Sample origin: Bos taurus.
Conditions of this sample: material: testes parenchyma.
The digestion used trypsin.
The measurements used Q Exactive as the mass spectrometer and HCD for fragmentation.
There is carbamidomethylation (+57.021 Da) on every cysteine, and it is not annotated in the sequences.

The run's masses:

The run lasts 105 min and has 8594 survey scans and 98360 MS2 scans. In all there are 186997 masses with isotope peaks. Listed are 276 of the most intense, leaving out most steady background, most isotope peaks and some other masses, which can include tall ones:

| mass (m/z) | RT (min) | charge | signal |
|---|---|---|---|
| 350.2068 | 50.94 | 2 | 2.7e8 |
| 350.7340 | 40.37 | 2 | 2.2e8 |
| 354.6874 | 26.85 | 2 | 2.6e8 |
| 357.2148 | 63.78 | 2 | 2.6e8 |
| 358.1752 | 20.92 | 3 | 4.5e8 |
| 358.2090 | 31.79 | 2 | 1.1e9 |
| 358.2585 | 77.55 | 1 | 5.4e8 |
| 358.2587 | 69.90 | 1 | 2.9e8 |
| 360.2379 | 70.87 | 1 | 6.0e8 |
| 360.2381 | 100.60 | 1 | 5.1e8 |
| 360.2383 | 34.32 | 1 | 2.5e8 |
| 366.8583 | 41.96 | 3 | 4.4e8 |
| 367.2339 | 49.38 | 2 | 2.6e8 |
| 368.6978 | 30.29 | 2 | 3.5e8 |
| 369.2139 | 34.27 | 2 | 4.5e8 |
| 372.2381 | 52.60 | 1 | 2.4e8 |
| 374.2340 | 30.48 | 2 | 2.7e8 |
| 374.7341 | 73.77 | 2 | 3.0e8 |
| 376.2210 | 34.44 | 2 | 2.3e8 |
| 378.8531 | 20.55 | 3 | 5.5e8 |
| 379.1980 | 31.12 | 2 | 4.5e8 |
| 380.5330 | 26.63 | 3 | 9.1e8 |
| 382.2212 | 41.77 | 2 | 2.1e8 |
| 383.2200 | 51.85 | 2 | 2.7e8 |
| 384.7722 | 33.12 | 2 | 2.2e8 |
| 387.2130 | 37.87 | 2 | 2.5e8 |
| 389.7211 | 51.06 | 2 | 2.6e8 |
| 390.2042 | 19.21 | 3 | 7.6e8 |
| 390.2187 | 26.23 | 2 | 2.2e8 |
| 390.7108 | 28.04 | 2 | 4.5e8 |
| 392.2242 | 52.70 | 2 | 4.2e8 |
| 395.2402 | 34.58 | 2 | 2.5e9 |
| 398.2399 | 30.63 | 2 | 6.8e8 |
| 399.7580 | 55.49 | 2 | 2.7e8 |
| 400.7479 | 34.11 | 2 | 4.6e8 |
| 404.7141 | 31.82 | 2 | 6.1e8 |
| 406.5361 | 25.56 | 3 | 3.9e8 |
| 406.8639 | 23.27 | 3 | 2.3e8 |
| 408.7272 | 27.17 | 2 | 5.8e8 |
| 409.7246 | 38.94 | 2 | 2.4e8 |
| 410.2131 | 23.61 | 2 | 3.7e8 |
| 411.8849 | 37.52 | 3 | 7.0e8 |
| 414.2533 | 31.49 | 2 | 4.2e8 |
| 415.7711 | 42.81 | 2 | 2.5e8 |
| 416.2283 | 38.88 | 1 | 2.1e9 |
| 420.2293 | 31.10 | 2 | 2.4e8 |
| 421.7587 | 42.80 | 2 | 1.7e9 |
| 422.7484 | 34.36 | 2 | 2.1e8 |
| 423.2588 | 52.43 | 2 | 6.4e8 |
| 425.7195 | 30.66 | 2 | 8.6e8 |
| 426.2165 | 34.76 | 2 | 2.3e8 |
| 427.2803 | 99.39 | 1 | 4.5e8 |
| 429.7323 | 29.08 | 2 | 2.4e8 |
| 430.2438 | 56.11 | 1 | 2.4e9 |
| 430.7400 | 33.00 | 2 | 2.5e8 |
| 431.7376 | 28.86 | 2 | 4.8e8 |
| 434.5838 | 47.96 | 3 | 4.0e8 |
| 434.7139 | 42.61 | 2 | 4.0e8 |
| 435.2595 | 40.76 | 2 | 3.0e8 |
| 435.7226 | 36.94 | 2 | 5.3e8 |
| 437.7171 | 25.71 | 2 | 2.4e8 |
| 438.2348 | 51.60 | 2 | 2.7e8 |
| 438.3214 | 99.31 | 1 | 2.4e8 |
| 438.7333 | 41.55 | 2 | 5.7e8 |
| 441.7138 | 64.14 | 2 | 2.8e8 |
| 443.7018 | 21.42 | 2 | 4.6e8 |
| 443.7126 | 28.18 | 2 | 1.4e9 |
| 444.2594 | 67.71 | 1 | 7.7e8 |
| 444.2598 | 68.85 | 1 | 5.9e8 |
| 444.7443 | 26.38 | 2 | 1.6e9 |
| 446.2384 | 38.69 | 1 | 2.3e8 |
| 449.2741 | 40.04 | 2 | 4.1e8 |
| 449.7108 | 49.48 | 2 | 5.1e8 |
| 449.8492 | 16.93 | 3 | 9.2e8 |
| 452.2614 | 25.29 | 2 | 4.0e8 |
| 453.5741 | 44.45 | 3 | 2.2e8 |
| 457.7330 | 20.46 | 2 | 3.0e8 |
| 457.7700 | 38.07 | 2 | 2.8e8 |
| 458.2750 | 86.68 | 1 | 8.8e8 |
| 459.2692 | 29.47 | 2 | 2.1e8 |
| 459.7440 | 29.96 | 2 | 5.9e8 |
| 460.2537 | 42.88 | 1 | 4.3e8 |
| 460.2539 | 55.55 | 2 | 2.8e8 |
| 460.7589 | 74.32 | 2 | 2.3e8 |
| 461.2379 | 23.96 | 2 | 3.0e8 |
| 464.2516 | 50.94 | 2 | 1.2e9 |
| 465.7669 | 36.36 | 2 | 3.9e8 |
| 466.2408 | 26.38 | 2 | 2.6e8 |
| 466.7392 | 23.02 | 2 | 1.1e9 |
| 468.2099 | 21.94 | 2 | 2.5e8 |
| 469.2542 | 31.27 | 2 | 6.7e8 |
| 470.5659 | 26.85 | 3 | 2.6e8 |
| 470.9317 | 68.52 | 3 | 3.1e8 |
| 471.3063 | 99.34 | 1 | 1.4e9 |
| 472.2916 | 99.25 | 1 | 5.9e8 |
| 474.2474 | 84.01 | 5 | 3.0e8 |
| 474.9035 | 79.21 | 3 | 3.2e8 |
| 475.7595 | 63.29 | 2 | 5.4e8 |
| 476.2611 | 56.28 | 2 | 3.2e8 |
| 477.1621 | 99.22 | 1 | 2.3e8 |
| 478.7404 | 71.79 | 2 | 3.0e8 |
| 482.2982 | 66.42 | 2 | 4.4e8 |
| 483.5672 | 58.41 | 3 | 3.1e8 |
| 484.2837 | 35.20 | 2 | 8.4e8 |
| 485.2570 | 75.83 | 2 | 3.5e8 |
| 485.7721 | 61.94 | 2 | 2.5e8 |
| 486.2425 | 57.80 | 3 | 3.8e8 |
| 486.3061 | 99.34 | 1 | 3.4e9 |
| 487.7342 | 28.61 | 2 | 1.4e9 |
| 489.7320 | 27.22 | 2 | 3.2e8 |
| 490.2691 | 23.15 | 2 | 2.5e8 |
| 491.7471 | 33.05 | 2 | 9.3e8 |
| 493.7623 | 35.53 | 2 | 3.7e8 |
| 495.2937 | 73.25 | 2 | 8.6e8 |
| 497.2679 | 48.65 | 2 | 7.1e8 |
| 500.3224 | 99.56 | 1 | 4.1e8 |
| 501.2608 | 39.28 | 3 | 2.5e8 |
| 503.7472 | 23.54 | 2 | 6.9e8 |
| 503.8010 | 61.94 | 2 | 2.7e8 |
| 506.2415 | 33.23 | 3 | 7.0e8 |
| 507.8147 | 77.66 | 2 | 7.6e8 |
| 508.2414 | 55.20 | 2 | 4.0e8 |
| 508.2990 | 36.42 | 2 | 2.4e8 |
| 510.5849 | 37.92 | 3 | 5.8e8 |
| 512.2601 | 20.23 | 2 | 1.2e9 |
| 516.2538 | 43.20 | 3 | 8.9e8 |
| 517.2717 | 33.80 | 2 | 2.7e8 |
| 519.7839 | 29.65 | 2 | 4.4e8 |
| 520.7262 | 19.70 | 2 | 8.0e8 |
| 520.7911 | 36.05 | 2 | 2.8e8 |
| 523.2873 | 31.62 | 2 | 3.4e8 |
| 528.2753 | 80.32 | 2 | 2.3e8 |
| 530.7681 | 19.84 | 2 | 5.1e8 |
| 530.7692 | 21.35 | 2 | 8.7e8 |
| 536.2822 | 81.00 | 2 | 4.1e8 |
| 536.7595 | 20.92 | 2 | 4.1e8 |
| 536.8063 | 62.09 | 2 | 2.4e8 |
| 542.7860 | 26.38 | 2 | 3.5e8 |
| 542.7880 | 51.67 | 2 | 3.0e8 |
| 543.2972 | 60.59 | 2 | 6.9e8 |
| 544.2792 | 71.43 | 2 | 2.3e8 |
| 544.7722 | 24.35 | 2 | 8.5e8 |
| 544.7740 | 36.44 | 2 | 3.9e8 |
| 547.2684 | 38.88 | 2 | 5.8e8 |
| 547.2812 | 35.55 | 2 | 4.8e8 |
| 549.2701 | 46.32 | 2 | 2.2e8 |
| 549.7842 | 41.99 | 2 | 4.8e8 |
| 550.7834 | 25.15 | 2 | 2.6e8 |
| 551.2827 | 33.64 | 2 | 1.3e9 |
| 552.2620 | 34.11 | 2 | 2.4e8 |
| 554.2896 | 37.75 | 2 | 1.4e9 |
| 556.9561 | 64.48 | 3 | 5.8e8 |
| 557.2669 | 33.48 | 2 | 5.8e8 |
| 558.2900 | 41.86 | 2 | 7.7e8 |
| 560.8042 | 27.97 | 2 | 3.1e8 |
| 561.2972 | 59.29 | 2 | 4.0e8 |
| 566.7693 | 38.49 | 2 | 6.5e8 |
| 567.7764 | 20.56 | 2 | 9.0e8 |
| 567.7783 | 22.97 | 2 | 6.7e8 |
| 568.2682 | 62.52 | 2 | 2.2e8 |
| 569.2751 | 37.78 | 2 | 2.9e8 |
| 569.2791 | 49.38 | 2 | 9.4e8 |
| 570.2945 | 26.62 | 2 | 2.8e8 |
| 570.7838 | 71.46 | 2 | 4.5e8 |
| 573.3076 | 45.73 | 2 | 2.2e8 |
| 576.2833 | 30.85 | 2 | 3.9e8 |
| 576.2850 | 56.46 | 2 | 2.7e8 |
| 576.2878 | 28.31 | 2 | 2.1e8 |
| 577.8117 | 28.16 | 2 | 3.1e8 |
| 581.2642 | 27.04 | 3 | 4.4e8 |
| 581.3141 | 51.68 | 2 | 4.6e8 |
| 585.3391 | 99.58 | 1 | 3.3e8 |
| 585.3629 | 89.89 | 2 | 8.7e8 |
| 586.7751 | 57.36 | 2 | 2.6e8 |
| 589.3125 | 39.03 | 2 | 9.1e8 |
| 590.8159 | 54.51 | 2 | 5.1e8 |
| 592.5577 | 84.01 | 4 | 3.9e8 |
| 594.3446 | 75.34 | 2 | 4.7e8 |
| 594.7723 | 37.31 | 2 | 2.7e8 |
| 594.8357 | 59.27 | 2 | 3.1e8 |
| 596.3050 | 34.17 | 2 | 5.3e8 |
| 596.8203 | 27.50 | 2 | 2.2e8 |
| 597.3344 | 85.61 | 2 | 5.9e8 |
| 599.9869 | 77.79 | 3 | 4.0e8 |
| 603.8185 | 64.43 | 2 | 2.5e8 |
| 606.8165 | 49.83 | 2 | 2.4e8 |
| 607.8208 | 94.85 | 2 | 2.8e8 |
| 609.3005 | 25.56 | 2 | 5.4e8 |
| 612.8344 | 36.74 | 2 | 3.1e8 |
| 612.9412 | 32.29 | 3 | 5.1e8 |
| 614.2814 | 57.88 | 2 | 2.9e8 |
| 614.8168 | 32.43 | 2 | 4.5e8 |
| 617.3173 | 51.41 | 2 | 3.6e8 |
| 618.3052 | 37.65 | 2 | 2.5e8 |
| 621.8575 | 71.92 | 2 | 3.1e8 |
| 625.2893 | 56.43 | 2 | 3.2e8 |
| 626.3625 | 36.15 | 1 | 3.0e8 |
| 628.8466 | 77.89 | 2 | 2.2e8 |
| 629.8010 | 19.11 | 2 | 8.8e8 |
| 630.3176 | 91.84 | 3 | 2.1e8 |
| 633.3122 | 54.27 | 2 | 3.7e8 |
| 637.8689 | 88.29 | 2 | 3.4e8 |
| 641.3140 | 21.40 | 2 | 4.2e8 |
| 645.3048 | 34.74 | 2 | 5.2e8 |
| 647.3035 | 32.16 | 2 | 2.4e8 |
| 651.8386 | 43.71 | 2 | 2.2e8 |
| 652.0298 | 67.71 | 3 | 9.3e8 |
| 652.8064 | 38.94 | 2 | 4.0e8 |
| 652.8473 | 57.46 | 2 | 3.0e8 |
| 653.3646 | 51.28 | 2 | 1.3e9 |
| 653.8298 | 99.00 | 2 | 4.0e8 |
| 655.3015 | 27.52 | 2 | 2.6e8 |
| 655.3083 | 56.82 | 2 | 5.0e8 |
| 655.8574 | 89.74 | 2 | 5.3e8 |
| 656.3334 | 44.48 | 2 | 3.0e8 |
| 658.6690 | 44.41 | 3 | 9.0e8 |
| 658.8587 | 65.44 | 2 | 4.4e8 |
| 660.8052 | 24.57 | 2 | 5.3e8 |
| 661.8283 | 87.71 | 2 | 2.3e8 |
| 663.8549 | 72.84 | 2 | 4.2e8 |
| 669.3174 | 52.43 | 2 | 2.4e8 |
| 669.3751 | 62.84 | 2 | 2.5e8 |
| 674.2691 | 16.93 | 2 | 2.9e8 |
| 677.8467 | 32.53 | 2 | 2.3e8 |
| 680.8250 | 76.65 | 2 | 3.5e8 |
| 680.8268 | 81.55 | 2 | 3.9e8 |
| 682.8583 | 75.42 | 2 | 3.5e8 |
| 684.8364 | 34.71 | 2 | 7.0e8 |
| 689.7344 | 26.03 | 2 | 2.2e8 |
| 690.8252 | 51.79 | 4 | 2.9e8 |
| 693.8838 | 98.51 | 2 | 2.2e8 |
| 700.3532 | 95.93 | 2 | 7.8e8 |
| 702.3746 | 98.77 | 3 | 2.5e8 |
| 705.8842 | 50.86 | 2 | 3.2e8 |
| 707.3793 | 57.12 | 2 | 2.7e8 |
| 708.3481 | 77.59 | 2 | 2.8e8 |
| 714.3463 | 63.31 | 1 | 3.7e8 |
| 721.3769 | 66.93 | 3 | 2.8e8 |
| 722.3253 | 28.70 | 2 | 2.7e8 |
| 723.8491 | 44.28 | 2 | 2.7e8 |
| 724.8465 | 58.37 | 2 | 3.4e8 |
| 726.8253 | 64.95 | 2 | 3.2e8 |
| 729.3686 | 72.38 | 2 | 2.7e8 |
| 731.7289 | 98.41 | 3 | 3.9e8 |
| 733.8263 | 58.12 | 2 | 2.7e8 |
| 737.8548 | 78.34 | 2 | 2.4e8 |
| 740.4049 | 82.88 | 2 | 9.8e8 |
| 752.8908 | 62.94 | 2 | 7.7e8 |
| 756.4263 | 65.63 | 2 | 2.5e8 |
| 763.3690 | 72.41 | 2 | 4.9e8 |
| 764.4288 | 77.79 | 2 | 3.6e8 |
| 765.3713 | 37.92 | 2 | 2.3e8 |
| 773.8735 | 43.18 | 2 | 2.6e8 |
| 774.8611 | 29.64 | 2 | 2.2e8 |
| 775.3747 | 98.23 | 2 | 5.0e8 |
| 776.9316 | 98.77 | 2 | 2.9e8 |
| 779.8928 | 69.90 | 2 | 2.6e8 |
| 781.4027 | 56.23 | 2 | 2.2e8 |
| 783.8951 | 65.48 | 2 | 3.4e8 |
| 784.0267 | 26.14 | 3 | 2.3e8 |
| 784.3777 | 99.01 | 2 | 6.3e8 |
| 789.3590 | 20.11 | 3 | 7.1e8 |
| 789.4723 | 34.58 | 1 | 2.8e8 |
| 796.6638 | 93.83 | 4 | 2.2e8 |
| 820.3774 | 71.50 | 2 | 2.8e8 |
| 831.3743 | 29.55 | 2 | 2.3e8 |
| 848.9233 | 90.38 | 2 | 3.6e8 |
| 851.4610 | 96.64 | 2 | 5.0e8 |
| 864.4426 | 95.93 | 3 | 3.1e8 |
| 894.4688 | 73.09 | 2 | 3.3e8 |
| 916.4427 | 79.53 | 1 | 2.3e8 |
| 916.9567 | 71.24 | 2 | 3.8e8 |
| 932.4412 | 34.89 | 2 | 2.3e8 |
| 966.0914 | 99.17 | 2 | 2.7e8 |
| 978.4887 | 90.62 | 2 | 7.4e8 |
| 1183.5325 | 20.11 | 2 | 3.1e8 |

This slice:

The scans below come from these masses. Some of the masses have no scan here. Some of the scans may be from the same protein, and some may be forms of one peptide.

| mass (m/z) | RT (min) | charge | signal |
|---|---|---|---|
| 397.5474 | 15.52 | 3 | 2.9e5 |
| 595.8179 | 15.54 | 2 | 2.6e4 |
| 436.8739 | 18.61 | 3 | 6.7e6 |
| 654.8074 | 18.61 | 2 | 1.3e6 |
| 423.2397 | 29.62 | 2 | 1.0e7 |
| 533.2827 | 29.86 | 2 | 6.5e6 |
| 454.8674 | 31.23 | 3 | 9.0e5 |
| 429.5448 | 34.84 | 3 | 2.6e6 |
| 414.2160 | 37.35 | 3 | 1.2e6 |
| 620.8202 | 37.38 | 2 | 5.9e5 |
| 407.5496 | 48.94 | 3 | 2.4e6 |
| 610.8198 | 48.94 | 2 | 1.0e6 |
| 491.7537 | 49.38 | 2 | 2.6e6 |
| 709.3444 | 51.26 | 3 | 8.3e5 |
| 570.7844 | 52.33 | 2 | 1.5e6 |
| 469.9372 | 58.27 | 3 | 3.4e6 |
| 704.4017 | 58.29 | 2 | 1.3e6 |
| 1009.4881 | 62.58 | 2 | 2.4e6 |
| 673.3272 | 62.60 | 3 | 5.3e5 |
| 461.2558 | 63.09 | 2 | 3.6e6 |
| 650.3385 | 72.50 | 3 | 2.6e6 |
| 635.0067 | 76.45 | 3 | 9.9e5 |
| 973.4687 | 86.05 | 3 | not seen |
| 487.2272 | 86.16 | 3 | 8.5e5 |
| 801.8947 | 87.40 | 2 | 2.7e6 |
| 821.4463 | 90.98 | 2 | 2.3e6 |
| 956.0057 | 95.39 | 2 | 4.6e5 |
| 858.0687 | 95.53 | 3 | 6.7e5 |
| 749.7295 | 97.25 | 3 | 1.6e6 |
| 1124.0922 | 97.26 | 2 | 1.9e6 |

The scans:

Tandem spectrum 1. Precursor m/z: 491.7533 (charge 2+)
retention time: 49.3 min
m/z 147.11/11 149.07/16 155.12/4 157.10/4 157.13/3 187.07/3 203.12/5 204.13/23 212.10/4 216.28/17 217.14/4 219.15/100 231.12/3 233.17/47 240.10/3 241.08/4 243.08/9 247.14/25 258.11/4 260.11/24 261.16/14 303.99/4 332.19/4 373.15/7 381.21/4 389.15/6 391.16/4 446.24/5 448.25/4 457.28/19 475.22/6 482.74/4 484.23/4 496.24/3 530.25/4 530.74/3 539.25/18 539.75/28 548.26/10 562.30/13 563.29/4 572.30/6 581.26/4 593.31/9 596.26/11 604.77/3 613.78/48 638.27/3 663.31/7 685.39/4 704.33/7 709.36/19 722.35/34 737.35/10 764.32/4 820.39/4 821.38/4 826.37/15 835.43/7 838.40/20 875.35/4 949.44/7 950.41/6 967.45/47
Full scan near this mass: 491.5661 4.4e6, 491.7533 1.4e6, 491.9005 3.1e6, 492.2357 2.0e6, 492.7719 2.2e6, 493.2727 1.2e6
Top hit: FIEFNANK 99%
From: Nesprin-2 (SYNE2, F1MF78)
Ions assigned: {"y1": 147.11, "a2": 233.17, "b2": 261.16, "y3": 332.19, "y4": 446.24, "y5": 593.31, "b6-H2O": 704.33, "b6": 722.35, "y7": 835.43}
Likely co-fragmented peptide: FVMQEEFSRDGK [z=3] - y2 204.13, b2 247.14, y5 562.30, y6 709.36, y7 838.40, y8 967.45

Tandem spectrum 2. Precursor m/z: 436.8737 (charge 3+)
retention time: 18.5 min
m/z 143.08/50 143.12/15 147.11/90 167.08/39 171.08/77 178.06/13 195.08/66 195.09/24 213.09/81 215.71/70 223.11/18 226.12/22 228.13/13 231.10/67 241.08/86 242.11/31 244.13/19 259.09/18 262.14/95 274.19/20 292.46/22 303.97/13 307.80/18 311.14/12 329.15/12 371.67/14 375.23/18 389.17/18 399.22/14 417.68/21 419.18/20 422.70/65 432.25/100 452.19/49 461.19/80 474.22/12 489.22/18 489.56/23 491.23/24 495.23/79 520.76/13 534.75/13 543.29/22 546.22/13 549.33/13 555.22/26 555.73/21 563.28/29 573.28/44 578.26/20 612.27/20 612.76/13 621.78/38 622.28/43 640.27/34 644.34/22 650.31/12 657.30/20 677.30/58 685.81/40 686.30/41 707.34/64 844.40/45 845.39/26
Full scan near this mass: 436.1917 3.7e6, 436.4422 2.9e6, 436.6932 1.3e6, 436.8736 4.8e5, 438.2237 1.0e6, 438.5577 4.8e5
Top hit: YSEDQHSTTLK 90%
From: Nesprin-2 (SYNE2, F1MF78)
Ions assigned: {"y1": 147.11, "a2": 223.11, "y7-NH3 2+": 399.22, "y9-H2O 2+": 520.76, "y5": 549.33, "y10 2+": 573.28}

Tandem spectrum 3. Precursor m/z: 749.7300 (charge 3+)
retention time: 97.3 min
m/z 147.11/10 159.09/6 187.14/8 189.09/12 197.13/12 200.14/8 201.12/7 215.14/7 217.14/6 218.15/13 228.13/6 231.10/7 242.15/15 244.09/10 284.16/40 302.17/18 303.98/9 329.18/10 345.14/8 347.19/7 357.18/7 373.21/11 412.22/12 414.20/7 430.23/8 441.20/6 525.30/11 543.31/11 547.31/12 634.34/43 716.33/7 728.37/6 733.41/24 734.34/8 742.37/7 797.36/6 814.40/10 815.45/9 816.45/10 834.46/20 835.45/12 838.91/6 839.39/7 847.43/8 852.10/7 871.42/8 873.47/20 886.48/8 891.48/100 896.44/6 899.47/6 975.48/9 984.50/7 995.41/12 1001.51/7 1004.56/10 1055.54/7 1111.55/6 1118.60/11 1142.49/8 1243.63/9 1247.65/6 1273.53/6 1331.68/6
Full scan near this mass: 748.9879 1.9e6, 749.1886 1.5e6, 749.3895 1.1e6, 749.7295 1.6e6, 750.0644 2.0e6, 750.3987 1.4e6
Top hit: STIAGIQDLTENLGTVSSLEAK 99%
From: Nesprin-2 (SYNE2, F1MF78)
Ions assigned: {"y1": 147.11, "int TI-CO": 187.14, "b2": 189.09, "int TI-H2O": 197.13, "y2-H2O": 200.14, "y2-NH3": 201.12, "int TI": 215.14, "y2": 218.15, "int NL": 228.13, "int TE": 231.10, "int IQ": 242.15, "int QD": 244.09, "b3-H2O": 284.16, "b3": 302.17, "y3-H2O": 329.18, "int TEN": 345.14, "y3": 347.19, "int IQD": 357.18, "b4": 373.21, "b5-H2O": 412.22, "int GIQD": 414.20, "b5": 430.23, "b6-H2O": 525.30, "b6": 543.31, "y5": 547.31, "y6": 634.34, "y7": 733.41, "y8": 834.46, "y9-H2O": 873.47, "y9": 891.48, "y10": 1004.56, "b11-H2O": 1111.55, "y11": 1118.60, "y12": 1247.65, "y13-NH3": 1331.68}

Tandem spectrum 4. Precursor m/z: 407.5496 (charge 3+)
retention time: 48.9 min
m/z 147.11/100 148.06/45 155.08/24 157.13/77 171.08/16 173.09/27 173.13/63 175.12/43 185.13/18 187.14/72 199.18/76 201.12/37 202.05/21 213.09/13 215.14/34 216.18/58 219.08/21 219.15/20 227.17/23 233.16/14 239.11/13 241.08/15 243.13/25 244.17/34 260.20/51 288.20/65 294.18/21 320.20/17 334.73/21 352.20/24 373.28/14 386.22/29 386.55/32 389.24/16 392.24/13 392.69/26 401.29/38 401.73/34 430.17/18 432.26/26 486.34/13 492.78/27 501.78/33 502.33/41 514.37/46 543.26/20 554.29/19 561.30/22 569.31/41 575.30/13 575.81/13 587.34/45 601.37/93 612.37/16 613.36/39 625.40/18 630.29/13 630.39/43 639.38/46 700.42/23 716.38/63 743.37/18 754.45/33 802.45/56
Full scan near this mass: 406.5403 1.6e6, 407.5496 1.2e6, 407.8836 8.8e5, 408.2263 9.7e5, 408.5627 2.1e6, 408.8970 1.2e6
Top hit: AM(ox)SLYHEIIK 99%
From: Nesprin-2 (SYNE2, F1MF78)
Ions assigned: {"y1": 147.11, "b2-CH4SO": 155.08, "y3 2+": 187.14, "b2": 219.08, "y2": 260.20, "y5 2+": 320.20, "y3": 373.28, "p-CH4SO 3+": 386.22, "p-CH4SO 3+ 13C": 386.55, "y6 2+": 401.73, "int YHE": 430.17, "y8-H2O 2+": 492.78, "y8 2+": 501.78, "y9 2+": 575.30, "y5": 639.38, "y6": 802.45}

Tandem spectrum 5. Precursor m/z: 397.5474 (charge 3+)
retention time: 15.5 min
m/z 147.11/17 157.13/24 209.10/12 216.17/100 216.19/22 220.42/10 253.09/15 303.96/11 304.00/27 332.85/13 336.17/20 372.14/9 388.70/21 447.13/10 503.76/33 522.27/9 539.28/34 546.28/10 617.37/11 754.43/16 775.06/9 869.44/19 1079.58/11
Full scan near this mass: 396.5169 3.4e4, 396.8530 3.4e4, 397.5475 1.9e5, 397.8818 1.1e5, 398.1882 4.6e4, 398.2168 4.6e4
Top hit: LAHDHLQQTK 99%
From: Nesprin-2 (SYNE2, F1MF78)
Ions assigned: {"y1": 147.11, "a2": 157.13, "y8 3+": 336.17, "y8 2+": 503.76, "y9 2+": 539.28, "y5": 617.37, "y6": 754.43, "y7": 869.44}

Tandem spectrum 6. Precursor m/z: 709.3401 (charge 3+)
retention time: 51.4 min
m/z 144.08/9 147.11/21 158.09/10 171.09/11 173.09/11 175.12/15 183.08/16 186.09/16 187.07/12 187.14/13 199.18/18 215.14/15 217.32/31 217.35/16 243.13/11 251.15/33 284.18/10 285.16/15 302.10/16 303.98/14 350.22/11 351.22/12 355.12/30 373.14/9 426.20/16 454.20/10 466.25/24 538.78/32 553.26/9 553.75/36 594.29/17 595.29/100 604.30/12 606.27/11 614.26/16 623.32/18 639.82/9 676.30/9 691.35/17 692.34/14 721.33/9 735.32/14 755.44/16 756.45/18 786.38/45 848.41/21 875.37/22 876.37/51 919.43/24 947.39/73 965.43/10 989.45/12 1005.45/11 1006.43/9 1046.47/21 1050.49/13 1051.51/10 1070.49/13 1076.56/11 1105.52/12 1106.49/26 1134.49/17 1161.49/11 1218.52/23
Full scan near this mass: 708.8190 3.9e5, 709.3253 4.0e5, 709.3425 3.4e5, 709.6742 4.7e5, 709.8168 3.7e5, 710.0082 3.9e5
Top hit: TLSHHASTLQMALEDSEQK 90%
From: Nesprin-2 (SYNE2, F1MF78)
Ions assigned: {"y1": 147.11, "a2": 187.14, "b2": 215.14, "b10 2+": 538.78, "b11-H2O 2+": 595.29, "b11 2+": 604.30, "y5": 606.27, "b12 2+": 639.82, "y6": 735.32, "y7": 848.41, "y8": 919.43, "y9": 1050.49, "b10": 1076.56, "y10-NH3": 1161.49}

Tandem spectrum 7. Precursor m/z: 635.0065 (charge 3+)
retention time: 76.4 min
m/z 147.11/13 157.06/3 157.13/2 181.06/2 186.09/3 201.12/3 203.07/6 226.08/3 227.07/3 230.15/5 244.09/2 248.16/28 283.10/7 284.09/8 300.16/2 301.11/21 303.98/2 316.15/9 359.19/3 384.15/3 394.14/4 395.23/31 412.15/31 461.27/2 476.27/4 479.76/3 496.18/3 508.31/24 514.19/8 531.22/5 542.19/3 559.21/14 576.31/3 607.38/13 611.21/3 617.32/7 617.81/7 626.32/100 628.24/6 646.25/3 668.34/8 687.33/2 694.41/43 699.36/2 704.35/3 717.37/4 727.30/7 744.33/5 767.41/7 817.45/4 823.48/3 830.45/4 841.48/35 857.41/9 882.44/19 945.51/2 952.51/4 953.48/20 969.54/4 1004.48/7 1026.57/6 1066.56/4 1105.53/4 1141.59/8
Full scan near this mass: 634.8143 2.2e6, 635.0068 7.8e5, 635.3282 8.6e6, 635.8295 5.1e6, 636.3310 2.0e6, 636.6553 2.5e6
Top hit: HLHESLLQQLQDSVQK 90%
From: Nesprin-2 (SYNE2, F1MF78)
Ions assigned: {"y1": 147.11, "b6 2+": 359.19, "y4": 461.27, "b8 2+": 479.76, "y5": 576.31, "y6-NH3": 687.33, "b6-H2O": 699.36, "y6": 704.35, "b6": 717.37, "y7": 817.45, "b7": 830.45, "y8": 945.51}
Likely co-fragmented peptide: QDGQFSVLFTK [z=2] - b2 244.09, y2 248.16, b3 301.11, y3 395.23, y4 508.31, y5 607.38, y6 694.41, y7 841.48, y8 969.54, y9 1026.57, y10 1141.59

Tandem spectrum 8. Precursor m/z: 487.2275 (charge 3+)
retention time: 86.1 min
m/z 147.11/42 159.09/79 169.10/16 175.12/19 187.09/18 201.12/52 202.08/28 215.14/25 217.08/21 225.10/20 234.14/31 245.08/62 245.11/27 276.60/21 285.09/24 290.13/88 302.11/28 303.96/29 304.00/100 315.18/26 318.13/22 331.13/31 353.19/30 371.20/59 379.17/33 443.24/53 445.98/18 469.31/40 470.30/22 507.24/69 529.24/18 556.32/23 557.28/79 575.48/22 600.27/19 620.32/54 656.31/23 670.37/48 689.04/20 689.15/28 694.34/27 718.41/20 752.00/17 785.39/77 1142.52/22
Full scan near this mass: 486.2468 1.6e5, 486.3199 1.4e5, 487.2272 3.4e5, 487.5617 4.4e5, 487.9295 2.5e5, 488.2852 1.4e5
Top hit: MWDELDLWHSK 99%
From: Nesprin-2 (SYNE2, F1MF78)
Ions assigned: {"y1": 147.11, "imm W": 159.09, "y2": 234.14, "a2": 290.13, "b2": 318.13, "y3-H2O": 353.19, "y3": 371.20, "y4": 557.28, "y10-NH3 2+": 656.31, "y5": 670.37, "y6": 785.39}

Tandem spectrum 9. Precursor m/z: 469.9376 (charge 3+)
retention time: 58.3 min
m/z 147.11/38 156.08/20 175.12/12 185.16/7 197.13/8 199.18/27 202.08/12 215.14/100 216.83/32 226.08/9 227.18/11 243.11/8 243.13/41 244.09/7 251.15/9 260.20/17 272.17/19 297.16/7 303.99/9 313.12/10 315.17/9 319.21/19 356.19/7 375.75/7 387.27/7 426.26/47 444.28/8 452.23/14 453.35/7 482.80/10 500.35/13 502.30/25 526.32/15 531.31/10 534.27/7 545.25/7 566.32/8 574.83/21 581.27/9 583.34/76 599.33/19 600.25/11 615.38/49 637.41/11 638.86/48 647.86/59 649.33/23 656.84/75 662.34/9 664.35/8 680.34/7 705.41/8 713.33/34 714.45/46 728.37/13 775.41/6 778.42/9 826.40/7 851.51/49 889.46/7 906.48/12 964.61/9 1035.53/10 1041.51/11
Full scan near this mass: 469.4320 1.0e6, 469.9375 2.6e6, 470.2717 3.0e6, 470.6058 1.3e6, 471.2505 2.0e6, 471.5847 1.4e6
Top hit: LENSLHVLNQIK 99%
From: Nesprin-2 (SYNE2, F1MF78)
Ions assigned: {"y1": 147.11, "int NS": 202.08, "a2": 215.14, "int EN-H2O": 226.08, "int NQ": 243.11, "b2": 243.13, "int EN": 244.09, "int LH": 251.15, "y2": 260.20, "int NSL-H2O": 297.16, "int NSL": 315.17, "int LNQ": 356.19, "y7 2+": 426.26, "int NSLH": 452.23, "y8 2+": 482.80, "y4": 502.30, "y9 2+": 526.32, "y10-NH3 2+": 574.83, "y10 2+": 583.34, "y5": 615.38, "y11-H2O 2+": 638.86, "y11 2+": 647.86, "y6": 714.45, "b7-H2O": 775.41, "y7": 851.51}

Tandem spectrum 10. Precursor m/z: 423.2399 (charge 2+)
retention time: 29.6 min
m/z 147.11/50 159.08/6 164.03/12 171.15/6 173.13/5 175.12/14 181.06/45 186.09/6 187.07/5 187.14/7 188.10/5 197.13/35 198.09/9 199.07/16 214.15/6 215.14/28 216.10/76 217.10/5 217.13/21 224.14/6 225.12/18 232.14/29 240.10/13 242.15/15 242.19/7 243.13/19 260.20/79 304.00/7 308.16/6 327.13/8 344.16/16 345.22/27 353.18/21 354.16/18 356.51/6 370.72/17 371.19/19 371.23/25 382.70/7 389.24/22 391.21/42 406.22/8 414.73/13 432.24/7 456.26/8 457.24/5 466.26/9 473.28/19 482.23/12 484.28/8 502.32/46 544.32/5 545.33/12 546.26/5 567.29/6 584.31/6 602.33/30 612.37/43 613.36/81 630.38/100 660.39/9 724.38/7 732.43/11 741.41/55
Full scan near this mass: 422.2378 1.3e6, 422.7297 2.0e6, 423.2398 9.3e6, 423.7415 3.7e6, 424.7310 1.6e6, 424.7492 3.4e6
Top hit: SQQLELK 99%
From: Nesprin-2 (SYNE2, F1MF78)
Ions assigned: {"y1": 147.11, "a2": 188.10, "b2-H2O": 198.09, "b2-NH3": 199.07, "int QL-CO": 214.15, "int LE-CO": 215.14, "b2": 216.10, "int LE-H2O": 225.12, "int QL": 242.15, "y2-H2O": 242.19, "int LE": 243.13, "y2": 260.20, "b3-NH3": 327.13, "b3": 344.16, "int QLE-H2O": 353.18, "y6-H2O 2+": 370.72, "int QLE": 371.19, "y3-H2O": 371.23, "y3": 389.24, "p-NH3 2+": 414.73, "b4": 457.24, "int QLEL": 484.28, "y4": 502.32, "y5-H2O": 612.37, "y5-NH3": 613.36, "y5": 630.38, "y6-NH3": 741.41}

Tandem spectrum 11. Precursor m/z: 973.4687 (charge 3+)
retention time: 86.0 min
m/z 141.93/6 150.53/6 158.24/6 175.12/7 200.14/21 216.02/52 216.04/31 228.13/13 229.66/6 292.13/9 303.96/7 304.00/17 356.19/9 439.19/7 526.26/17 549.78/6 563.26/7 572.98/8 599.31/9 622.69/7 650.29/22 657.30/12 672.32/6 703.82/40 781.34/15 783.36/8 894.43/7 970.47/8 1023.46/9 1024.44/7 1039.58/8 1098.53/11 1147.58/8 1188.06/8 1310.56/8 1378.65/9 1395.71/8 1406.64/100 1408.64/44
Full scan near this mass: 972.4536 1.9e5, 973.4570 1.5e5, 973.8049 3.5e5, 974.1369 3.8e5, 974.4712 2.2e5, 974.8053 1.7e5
Top hit: NIQSTPESLGAVESVPASQEIMSMQER 90%
From: Nesprin-2 (SYNE2, F1MF78)
Ions assigned: {"y1": 175.12, "a2": 200.14, "b2": 228.13, "b3": 356.19, "y7-NH3 2+": 439.19, "b5-H2O": 526.26, "y4": 563.26, "y5": 650.29, "y12 2+": 703.82, "y6": 781.34, "y7": 894.43, "b9": 970.47, "y8": 1023.46, "b11": 1098.53, "y22 2+": 1188.06, "y12": 1406.64}

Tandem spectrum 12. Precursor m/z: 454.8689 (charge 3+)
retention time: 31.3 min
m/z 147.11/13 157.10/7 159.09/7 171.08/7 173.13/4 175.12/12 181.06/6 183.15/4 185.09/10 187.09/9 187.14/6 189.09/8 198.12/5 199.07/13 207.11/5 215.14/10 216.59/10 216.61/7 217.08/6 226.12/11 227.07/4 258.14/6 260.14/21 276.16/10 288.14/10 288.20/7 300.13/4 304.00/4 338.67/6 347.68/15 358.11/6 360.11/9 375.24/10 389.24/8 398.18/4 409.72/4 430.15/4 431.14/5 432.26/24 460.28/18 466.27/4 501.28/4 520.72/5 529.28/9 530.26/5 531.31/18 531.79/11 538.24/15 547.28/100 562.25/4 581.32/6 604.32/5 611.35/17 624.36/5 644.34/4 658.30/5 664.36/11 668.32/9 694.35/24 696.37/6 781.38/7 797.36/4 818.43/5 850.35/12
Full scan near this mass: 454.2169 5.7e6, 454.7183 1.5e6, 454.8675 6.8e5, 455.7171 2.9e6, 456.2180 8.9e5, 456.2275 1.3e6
Top hit: TWPQYCQHDK 90%
From: Nesprin-2 (SYNE2, F1MF78)
Ions assigned: {"y1": 147.11, "imm W": 159.09, "a2": 260.14, "b2": 288.14, "y8 2+": 538.24, "b5-H2O": 658.30, "y6": 850.35}
Likely co-fragmented peptide: ESFDGSIR [z=2] - y1 175.12, b2 217.08, y2 288.20, y3 375.24, y4 432.26, y5 547.28, y6 694.35, y7 781.38

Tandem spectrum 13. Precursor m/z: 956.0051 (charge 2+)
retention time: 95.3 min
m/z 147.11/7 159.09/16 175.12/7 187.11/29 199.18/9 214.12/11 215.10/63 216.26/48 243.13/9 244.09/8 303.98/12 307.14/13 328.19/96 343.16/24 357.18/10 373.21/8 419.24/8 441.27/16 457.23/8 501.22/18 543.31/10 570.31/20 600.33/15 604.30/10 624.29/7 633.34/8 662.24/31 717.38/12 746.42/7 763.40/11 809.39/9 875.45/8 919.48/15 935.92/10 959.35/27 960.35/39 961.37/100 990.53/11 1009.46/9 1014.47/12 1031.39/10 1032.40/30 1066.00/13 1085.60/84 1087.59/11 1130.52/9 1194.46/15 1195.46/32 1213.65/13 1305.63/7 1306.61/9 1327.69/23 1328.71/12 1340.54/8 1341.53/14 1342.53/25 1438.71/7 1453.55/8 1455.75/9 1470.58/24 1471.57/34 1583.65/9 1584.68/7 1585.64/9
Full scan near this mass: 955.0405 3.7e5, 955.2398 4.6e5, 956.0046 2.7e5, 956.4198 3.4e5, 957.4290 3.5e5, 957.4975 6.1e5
Top hit: VNELQNQPLELDVMLR 99%
From: Nesprin-2 (SYNE2, F1MF78)
Ions assigned: {"y1": 175.12, "b2": 214.12, "b3": 343.16, "y3": 419.24, "y9 2+": 543.31, "y5": 633.34, "y6": 746.42, "b7-NH3": 809.39, "y9": 1085.60, "y10": 1213.65, "y11": 1327.69, "y12-NH3": 1438.71, "y12": 1455.75}

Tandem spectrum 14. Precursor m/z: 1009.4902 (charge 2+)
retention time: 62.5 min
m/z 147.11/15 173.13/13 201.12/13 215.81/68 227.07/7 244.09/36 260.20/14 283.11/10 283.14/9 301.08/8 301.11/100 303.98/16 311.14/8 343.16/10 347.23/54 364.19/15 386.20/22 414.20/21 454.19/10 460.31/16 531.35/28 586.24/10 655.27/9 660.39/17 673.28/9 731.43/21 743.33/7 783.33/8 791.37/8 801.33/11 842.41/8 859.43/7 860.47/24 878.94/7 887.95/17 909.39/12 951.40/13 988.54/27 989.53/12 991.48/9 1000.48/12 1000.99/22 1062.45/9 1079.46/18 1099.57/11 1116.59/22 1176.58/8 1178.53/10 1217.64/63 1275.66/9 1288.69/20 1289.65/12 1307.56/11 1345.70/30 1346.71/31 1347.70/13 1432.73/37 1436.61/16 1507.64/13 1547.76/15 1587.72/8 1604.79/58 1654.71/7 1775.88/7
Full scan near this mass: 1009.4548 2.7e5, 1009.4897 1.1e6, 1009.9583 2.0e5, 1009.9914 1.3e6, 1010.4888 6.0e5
Top hit: DQGLGDSGATQQEAEALSLK 99%
From: Nesprin-2 (SYNE2, F1MF78)
Ions assigned: {"y1": 147.11, "b2-NH3": 227.07, "b2": 244.09, "y2": 260.20, "b3-H2O": 283.11, "b3": 301.11, "int GLGD": 343.16, "y3": 347.23, "a4": 386.20, "b4": 414.20, "b5-NH3": 454.19, "y4": 460.31, "y5": 531.35, "b6": 586.24, "b7-H2O": 655.27, "y6": 660.39, "b7": 673.28, "y7": 731.43, "b9-H2O": 783.33, "b9": 801.33, "y17 2+": 859.43, "y8": 860.47, "y18-H2O 2+": 878.94, "y18 2+": 887.95, "y9": 988.54, "p-H2O 2+": 1000.48, "p-NH3 2+": 1000.99, "y10-NH3": 1099.57, "y10": 1116.59, "y11": 1217.64, "y12": 1288.69, "y13": 1345.70, "y13 13C": 1346.71, "y14": 1432.73, "y15": 1547.76, "y16-NH3": 1587.72, "y16": 1604.79, "b17-NH3": 1654.71}
Likely co-fragmented peptide: TVYFAEEVQCEGSSFHK [z=2] - b2 201.12, b3 364.19, y7 791.37, y8 951.40, y9 1079.46, y10 1178.53, y11 1307.56, y12 1436.61

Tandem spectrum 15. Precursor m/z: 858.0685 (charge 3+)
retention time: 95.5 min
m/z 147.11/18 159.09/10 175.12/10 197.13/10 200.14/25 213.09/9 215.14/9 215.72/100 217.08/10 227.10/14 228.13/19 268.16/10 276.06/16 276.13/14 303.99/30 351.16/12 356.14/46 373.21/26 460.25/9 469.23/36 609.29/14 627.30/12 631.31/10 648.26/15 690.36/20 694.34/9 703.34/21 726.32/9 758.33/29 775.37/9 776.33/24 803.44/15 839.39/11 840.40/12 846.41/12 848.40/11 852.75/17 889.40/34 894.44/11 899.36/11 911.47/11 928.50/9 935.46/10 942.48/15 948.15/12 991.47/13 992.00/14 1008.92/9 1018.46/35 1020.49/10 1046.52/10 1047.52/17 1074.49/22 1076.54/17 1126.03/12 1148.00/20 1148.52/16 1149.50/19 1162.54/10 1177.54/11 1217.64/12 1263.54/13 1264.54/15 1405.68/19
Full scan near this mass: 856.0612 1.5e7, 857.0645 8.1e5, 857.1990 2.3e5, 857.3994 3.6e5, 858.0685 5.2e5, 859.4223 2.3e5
Top hit: NLFQQTTISFQNMELQDCPEK at M+1 99%
From: Nesprin-2 (SYNE2, F1MF78)
Ions assigned: {"y1": 147.11, "a2": 200.14, "b2": 228.13, "y3": 373.21, "b5": 631.31, "y5": 648.26, "y6": 776.33, "y7": 889.40, "b8-H2O": 928.50, "y8": 1018.46, "y9": 1149.50, "y10": 1263.54, "y10 13C": 1264.54, "b12-NH3": 1405.68}

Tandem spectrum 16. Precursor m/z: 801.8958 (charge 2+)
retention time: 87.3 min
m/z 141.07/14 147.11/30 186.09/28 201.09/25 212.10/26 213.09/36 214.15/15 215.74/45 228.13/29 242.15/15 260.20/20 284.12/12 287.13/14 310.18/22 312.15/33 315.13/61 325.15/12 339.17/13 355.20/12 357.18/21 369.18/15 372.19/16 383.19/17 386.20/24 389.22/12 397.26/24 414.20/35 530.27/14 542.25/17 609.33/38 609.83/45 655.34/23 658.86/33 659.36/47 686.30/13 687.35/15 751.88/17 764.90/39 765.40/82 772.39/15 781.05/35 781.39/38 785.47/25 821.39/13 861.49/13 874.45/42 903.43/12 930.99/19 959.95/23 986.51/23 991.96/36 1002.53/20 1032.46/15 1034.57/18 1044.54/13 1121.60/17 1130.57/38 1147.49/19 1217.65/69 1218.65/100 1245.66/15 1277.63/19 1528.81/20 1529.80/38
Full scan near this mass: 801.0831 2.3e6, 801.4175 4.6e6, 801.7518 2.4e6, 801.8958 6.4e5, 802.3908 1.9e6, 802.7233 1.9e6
Top hit: NPNFSEEPWLEIK 90%
From: Nesprin-2 (SYNE2, F1MF78)
Ions assigned: {"y1": 147.11, "b2": 212.10, "y2": 260.20, "y11-H2O 2+": 687.35, "y9": 1130.57, "y10": 1277.63}
Likely co-fragmented peptide: GGAEVQIFAPDVPQMHVIDHIK [z=3] - b3 186.09, b4 315.13, y3 397.26, b5 414.20, b6 542.25, b7 655.34, y7 861.49, y10 1217.65

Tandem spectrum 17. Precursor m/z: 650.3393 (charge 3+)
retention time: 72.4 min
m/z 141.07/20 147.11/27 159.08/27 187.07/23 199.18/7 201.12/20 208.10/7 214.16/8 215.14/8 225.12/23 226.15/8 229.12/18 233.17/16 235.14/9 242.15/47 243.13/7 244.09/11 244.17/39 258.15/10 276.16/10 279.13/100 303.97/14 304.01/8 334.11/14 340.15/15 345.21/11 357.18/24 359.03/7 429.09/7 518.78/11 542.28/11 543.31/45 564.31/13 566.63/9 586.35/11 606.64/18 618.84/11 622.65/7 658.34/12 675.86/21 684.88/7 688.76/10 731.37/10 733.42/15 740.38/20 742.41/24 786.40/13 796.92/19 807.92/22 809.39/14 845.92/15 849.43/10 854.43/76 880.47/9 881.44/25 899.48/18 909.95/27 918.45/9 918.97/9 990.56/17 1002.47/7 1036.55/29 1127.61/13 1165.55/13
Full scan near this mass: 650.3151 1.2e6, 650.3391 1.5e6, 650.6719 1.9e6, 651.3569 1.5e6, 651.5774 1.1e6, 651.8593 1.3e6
Top hit: LQDLENSLHLQDGPLEK 99%
From: Nesprin-2 (SYNE2, F1MF78)
Ions assigned: {"y1": 147.11, "int SL": 201.12, "a2": 214.16, "int LE-CO": 215.14, "b2-NH3": 225.12, "int DL": 229.12, "b2": 242.15, "int LE": 243.13, "int QD": 244.09, "y2-H2O": 258.15, "y2": 276.16, "b3-NH3": 340.15, "b3": 357.18, "y9 2+": 518.78, "y5": 543.31, "y11 2+": 618.84, "y6": 658.34, "y12 2+": 675.86, "y13-H2O 2+": 731.37, "y13 2+": 740.38, "y7": 786.40, "y14 2+": 796.92, "y15-NH3 2+": 845.92, "y15 2+": 854.43, "y8": 899.48, "y16-NH3 2+": 909.95, "y16 2+": 918.45, "y9": 1036.55}

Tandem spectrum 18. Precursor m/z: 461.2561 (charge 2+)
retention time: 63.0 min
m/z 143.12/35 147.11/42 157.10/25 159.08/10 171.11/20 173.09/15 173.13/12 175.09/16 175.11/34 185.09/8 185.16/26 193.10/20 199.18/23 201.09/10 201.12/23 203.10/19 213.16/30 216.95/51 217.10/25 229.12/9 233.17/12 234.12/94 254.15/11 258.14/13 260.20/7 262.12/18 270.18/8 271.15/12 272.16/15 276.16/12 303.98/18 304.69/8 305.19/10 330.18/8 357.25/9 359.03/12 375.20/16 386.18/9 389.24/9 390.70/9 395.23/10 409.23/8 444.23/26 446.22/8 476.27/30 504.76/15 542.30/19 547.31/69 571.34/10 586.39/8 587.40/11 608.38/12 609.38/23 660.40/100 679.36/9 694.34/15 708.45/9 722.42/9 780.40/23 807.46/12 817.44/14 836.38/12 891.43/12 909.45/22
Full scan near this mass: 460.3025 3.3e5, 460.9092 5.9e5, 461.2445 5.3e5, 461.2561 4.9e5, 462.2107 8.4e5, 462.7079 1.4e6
Top hit: NFLASIEK 99%
From: Nesprin-2 (SYNE2, F1MF78)
Ions assigned: {"y1": 147.11, "a2": 234.12, "int LAS-H2O": 254.15, "y2-H2O": 258.14, "b2": 262.12, "int LAS": 272.16, "y2": 276.16, "b3": 375.20, "y3": 389.24, "y7-H2O 2+": 395.23, "y4": 476.27, "y5": 547.31, "y6": 660.40, "y7": 807.46}
Likely co-fragmented peptide: TTGIVETHFTFK [z=3] - b2 203.10, y4 542.30, y5 679.36, y6 780.40, y7 909.45

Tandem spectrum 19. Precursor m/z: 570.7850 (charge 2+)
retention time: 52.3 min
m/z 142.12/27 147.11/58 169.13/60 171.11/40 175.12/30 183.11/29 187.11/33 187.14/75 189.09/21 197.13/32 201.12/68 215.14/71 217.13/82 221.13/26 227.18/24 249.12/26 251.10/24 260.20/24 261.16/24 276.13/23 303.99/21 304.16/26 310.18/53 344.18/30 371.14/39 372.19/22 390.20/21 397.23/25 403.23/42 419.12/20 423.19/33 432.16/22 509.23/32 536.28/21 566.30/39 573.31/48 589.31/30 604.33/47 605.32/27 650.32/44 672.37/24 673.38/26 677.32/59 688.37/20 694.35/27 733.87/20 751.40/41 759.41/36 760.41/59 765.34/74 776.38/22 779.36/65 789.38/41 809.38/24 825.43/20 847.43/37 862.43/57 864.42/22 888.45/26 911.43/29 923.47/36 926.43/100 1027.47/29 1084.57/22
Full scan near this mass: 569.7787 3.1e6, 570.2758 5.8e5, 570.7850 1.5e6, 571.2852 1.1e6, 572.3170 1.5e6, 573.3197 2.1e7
Top hit: LTFENIM(ox)EK 99%
From: Nesprin-2 (SYNE2, F1MF78)
Ions assigned: {"y1": 147.11, "a2": 187.14, "b2-H2O": 197.13, "b2": 215.14, "y3": 423.19, "y4": 536.28, "y5": 650.32, "y6": 779.36, "y7-CH4SO": 862.43, "y7": 926.43, "y8": 1027.47}
Likely co-fragmented peptide: FQSSHHPSDM(ox)TSLDQYVER [z=4] - y1 175.12, b2 276.13, y2 304.16, y3 403.23, y4 566.30, y5 694.35, y6 809.38

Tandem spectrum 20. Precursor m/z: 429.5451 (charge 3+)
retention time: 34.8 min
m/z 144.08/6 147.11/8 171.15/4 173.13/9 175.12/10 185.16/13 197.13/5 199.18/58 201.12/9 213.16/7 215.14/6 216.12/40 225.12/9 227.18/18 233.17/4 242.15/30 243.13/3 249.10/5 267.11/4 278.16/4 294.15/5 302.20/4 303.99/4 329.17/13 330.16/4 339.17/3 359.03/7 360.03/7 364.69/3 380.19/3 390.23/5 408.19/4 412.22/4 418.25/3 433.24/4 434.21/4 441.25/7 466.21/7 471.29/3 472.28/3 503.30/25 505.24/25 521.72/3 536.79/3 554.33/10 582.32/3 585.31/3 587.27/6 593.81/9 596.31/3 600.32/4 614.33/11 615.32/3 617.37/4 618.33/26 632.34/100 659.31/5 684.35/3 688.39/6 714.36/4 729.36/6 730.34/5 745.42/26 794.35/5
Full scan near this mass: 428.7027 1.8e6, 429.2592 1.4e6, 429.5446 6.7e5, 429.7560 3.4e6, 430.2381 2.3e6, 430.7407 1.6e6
Top hit: LLEHGWEQM(ox)K 99%
From: Nesprin-2 (SYNE2, F1MF78)
Ions assigned: {"y1": 147.11, "a2": 199.18, "b2": 227.18, "y2": 294.15, "y7-CH4SO 2+": 434.21, "y7 2+": 466.21, "y8-H2O 2+": 521.72, "y9 2+": 587.27, "y6": 794.35}

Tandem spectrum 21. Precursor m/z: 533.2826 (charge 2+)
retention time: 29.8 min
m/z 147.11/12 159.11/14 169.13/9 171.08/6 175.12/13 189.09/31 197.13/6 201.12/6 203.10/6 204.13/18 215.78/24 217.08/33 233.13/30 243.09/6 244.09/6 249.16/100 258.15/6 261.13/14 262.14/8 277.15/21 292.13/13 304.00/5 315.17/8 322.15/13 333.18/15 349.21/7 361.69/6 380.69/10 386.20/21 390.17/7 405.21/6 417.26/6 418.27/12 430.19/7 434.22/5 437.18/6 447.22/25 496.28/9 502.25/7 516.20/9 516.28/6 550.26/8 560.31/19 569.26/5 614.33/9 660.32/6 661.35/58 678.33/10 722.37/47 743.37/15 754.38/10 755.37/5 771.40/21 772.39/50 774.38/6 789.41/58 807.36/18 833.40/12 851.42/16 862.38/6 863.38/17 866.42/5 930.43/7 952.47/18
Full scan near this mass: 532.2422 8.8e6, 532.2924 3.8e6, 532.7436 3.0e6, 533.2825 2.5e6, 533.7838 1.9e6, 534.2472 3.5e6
Top hit: LYQTLNEGK 99%
From: Nesprin-2 (SYNE2, F1MF78)
Ions assigned: {"y1": 147.11, "y2": 204.13, "int NE": 244.09, "a2": 249.16, "b2": 277.15, "int YQ": 292.13, "y3-H2O": 315.17, "y3": 333.18, "y7-H2O 2+": 386.20, "b3": 405.21, "y4-NH3": 430.19, "y4": 447.22, "y5": 560.31, "y6": 661.35, "y7-H2O": 771.40, "y7-NH3": 772.39, "y7": 789.41, "y8": 952.47}
Likely co-fragmented peptide: M(ox)LEQLDM(ox)R [z=2] - y1 175.12, b2 261.13, y2 322.15, b3 390.17, y3 437.18, y4 550.26, y5 678.33, y6 807.36

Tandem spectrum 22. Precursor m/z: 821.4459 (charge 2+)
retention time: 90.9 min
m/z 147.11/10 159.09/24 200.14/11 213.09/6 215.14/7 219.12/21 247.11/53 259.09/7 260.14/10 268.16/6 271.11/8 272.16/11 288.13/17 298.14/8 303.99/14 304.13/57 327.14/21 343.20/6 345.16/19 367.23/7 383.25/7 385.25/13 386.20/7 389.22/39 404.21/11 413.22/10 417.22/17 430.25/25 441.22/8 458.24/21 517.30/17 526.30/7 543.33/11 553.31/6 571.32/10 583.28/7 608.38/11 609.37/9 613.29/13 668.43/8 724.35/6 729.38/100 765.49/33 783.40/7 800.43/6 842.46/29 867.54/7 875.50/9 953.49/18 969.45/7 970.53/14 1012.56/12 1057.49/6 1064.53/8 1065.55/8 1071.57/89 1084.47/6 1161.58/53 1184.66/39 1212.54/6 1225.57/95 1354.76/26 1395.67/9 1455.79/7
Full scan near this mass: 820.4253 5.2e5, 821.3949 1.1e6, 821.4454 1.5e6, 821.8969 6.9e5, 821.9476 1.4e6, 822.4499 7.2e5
Top hit: WTGLITQLPDIQEK 99%
From: Nesprin-2 (SYNE2, F1MF78)
Ions assigned: {"y1": 147.11, "imm W": 159.09, "int PD": 213.09, "int IT": 215.14, "a2": 260.14, "int TGL": 272.16, "b2": 288.13, "b3-H2O": 327.14, "int ITQ": 343.20, "b3": 345.16, "int TGLI": 385.25, "y3-H2O": 386.20, "y3": 404.21, "y7-NH3 2+": 413.22, "a4": 430.25, "b4": 458.24, "y4": 517.30, "a5": 543.33, "b5-H2O": 553.31, "b5": 571.32, "int PDIQE": 583.28, "y6": 729.38, "b7-NH3": 783.40, "b7": 800.43, "y7": 842.46, "y8-NH3": 953.49, "y8": 970.53, "y9": 1071.57, "y10": 1184.66, "y12": 1354.76}
Likely co-fragmented peptide: APVVLQPELTASEEETPPPLLTK [z=3] - b3 268.16, b4 367.23, b6 608.38, y6 668.43, y7 765.49

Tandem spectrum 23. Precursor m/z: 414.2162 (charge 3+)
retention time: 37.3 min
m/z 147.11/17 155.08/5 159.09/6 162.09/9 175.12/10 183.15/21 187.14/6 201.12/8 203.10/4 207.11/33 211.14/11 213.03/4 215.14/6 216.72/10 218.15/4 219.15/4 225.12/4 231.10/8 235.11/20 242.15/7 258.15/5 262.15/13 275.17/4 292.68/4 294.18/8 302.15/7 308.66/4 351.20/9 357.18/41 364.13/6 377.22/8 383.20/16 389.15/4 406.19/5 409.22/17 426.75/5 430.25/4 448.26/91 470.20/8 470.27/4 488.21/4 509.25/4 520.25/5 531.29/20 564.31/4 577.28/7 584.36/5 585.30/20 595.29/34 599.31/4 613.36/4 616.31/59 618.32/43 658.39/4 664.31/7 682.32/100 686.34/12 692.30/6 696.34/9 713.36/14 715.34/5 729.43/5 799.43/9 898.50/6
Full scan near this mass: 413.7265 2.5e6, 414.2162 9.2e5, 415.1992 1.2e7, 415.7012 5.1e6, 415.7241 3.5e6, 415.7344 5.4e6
Top hit: CEVVHDGILAK 90%
From: Nesprin-2 (SYNE2, F1MF78)
Ions assigned: {"y1": 147.11, "y2-NH3": 201.12, "y2": 218.15, "y7 2+": 377.22, "b3": 389.15, "y8 2+": 426.75, "b4-H2O": 470.20, "b4": 488.21}
Likely co-fragmented peptide: FSM(ox)PGFK [z=2] - b2 235.11, y2 294.18, y3 351.20, y4 448.26, y5 595.29, y6 682.32

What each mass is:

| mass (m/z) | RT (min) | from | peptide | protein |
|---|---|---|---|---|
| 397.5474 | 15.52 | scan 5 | LAHDHLQQTK | SYNE2 |
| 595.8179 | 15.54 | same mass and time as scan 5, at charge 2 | LAHDHLQQTK | SYNE2 |
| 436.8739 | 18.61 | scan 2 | YSEDQHSTTLK | SYNE2 |
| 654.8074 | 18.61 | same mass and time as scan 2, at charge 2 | YSEDQHSTTLK | SYNE2 |
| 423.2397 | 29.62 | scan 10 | SQQLELK | SYNE2 |
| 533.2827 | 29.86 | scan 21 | LYQTLNEGK | SYNE2 |
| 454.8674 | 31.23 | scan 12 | TWPQYCQHDK | SYNE2 |
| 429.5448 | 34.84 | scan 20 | LLEHGWEQM(ox)K | SYNE2 |
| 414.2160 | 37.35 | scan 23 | CEVVHDGILAK | SYNE2 |
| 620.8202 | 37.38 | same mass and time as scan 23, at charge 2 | CEVVHDGILAK | SYNE2 |
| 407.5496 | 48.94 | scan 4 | AM(ox)SLYHEIIK | SYNE2 |
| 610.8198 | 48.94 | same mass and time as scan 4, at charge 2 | AM(ox)SLYHEIIK | SYNE2 |
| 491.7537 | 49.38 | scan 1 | FIEFNANK | SYNE2 |
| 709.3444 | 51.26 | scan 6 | TLSHHASTLQMALEDSEQK | SYNE2 |
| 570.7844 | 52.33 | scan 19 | LTFENIM(ox)EK | SYNE2 |
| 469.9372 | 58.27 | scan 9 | LENSLHVLNQIK | SYNE2 |
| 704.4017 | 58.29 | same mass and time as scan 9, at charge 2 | LENSLHVLNQIK | SYNE2 |
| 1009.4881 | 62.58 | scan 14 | DQGLGDSGATQQEAEALSLK | SYNE2 |
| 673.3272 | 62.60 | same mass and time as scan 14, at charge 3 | DQGLGDSGATQQEAEALSLK | SYNE2 |
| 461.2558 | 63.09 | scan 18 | NFLASIEK | SYNE2 |
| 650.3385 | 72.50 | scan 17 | LQDLENSLHLQDGPLEK | SYNE2 |
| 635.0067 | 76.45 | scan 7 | HLHESLLQQLQDSVQK | SYNE2 |
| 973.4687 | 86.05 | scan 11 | NIQSTPESLGAVESVPASQEIMSMQER | SYNE2 |
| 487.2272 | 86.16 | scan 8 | MWDELDLWHSK | SYNE2 |
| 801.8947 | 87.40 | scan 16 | NPNFSEEPWLEIK | SYNE2 |
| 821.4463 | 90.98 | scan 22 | WTGLITQLPDIQEK | SYNE2 |
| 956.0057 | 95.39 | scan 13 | VNELQNQPLELDVMLR | SYNE2 |
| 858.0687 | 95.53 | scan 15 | NLFQQTTISFQNMELQDCPEK at M+1 | SYNE2 |
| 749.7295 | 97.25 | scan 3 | STIAGIQDLTENLGTVSSLEAK | SYNE2 |
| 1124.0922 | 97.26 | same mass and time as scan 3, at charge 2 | STIAGIQDLTENLGTVSSLEAK | SYNE2 |

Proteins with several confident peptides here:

- Scans 1, 2, 3, 4, 5, 6, 7, 8, 9, 10, 11, 12, 13, 14, 15, 16, 17, 18, 19, 20, 21, 22 and 23: 23 peptides of Nesprin-2 (SYNE2, F1MF78). These scans cover residues 2221-2249, 2298-2314, 2442-2457, 2568-2575, 2608-2617, 2774-2784, 2832-2838, 3100-3109, 3165-3176, 3312-3333, 3544-3570, 3604-3624, 3640-3648, 3730-3740, 3826-3844, 4306-4325, 4344-4354, 4406-4423, 4763-4772, 4900-4908 and 5042-5055 of its 6920 residues.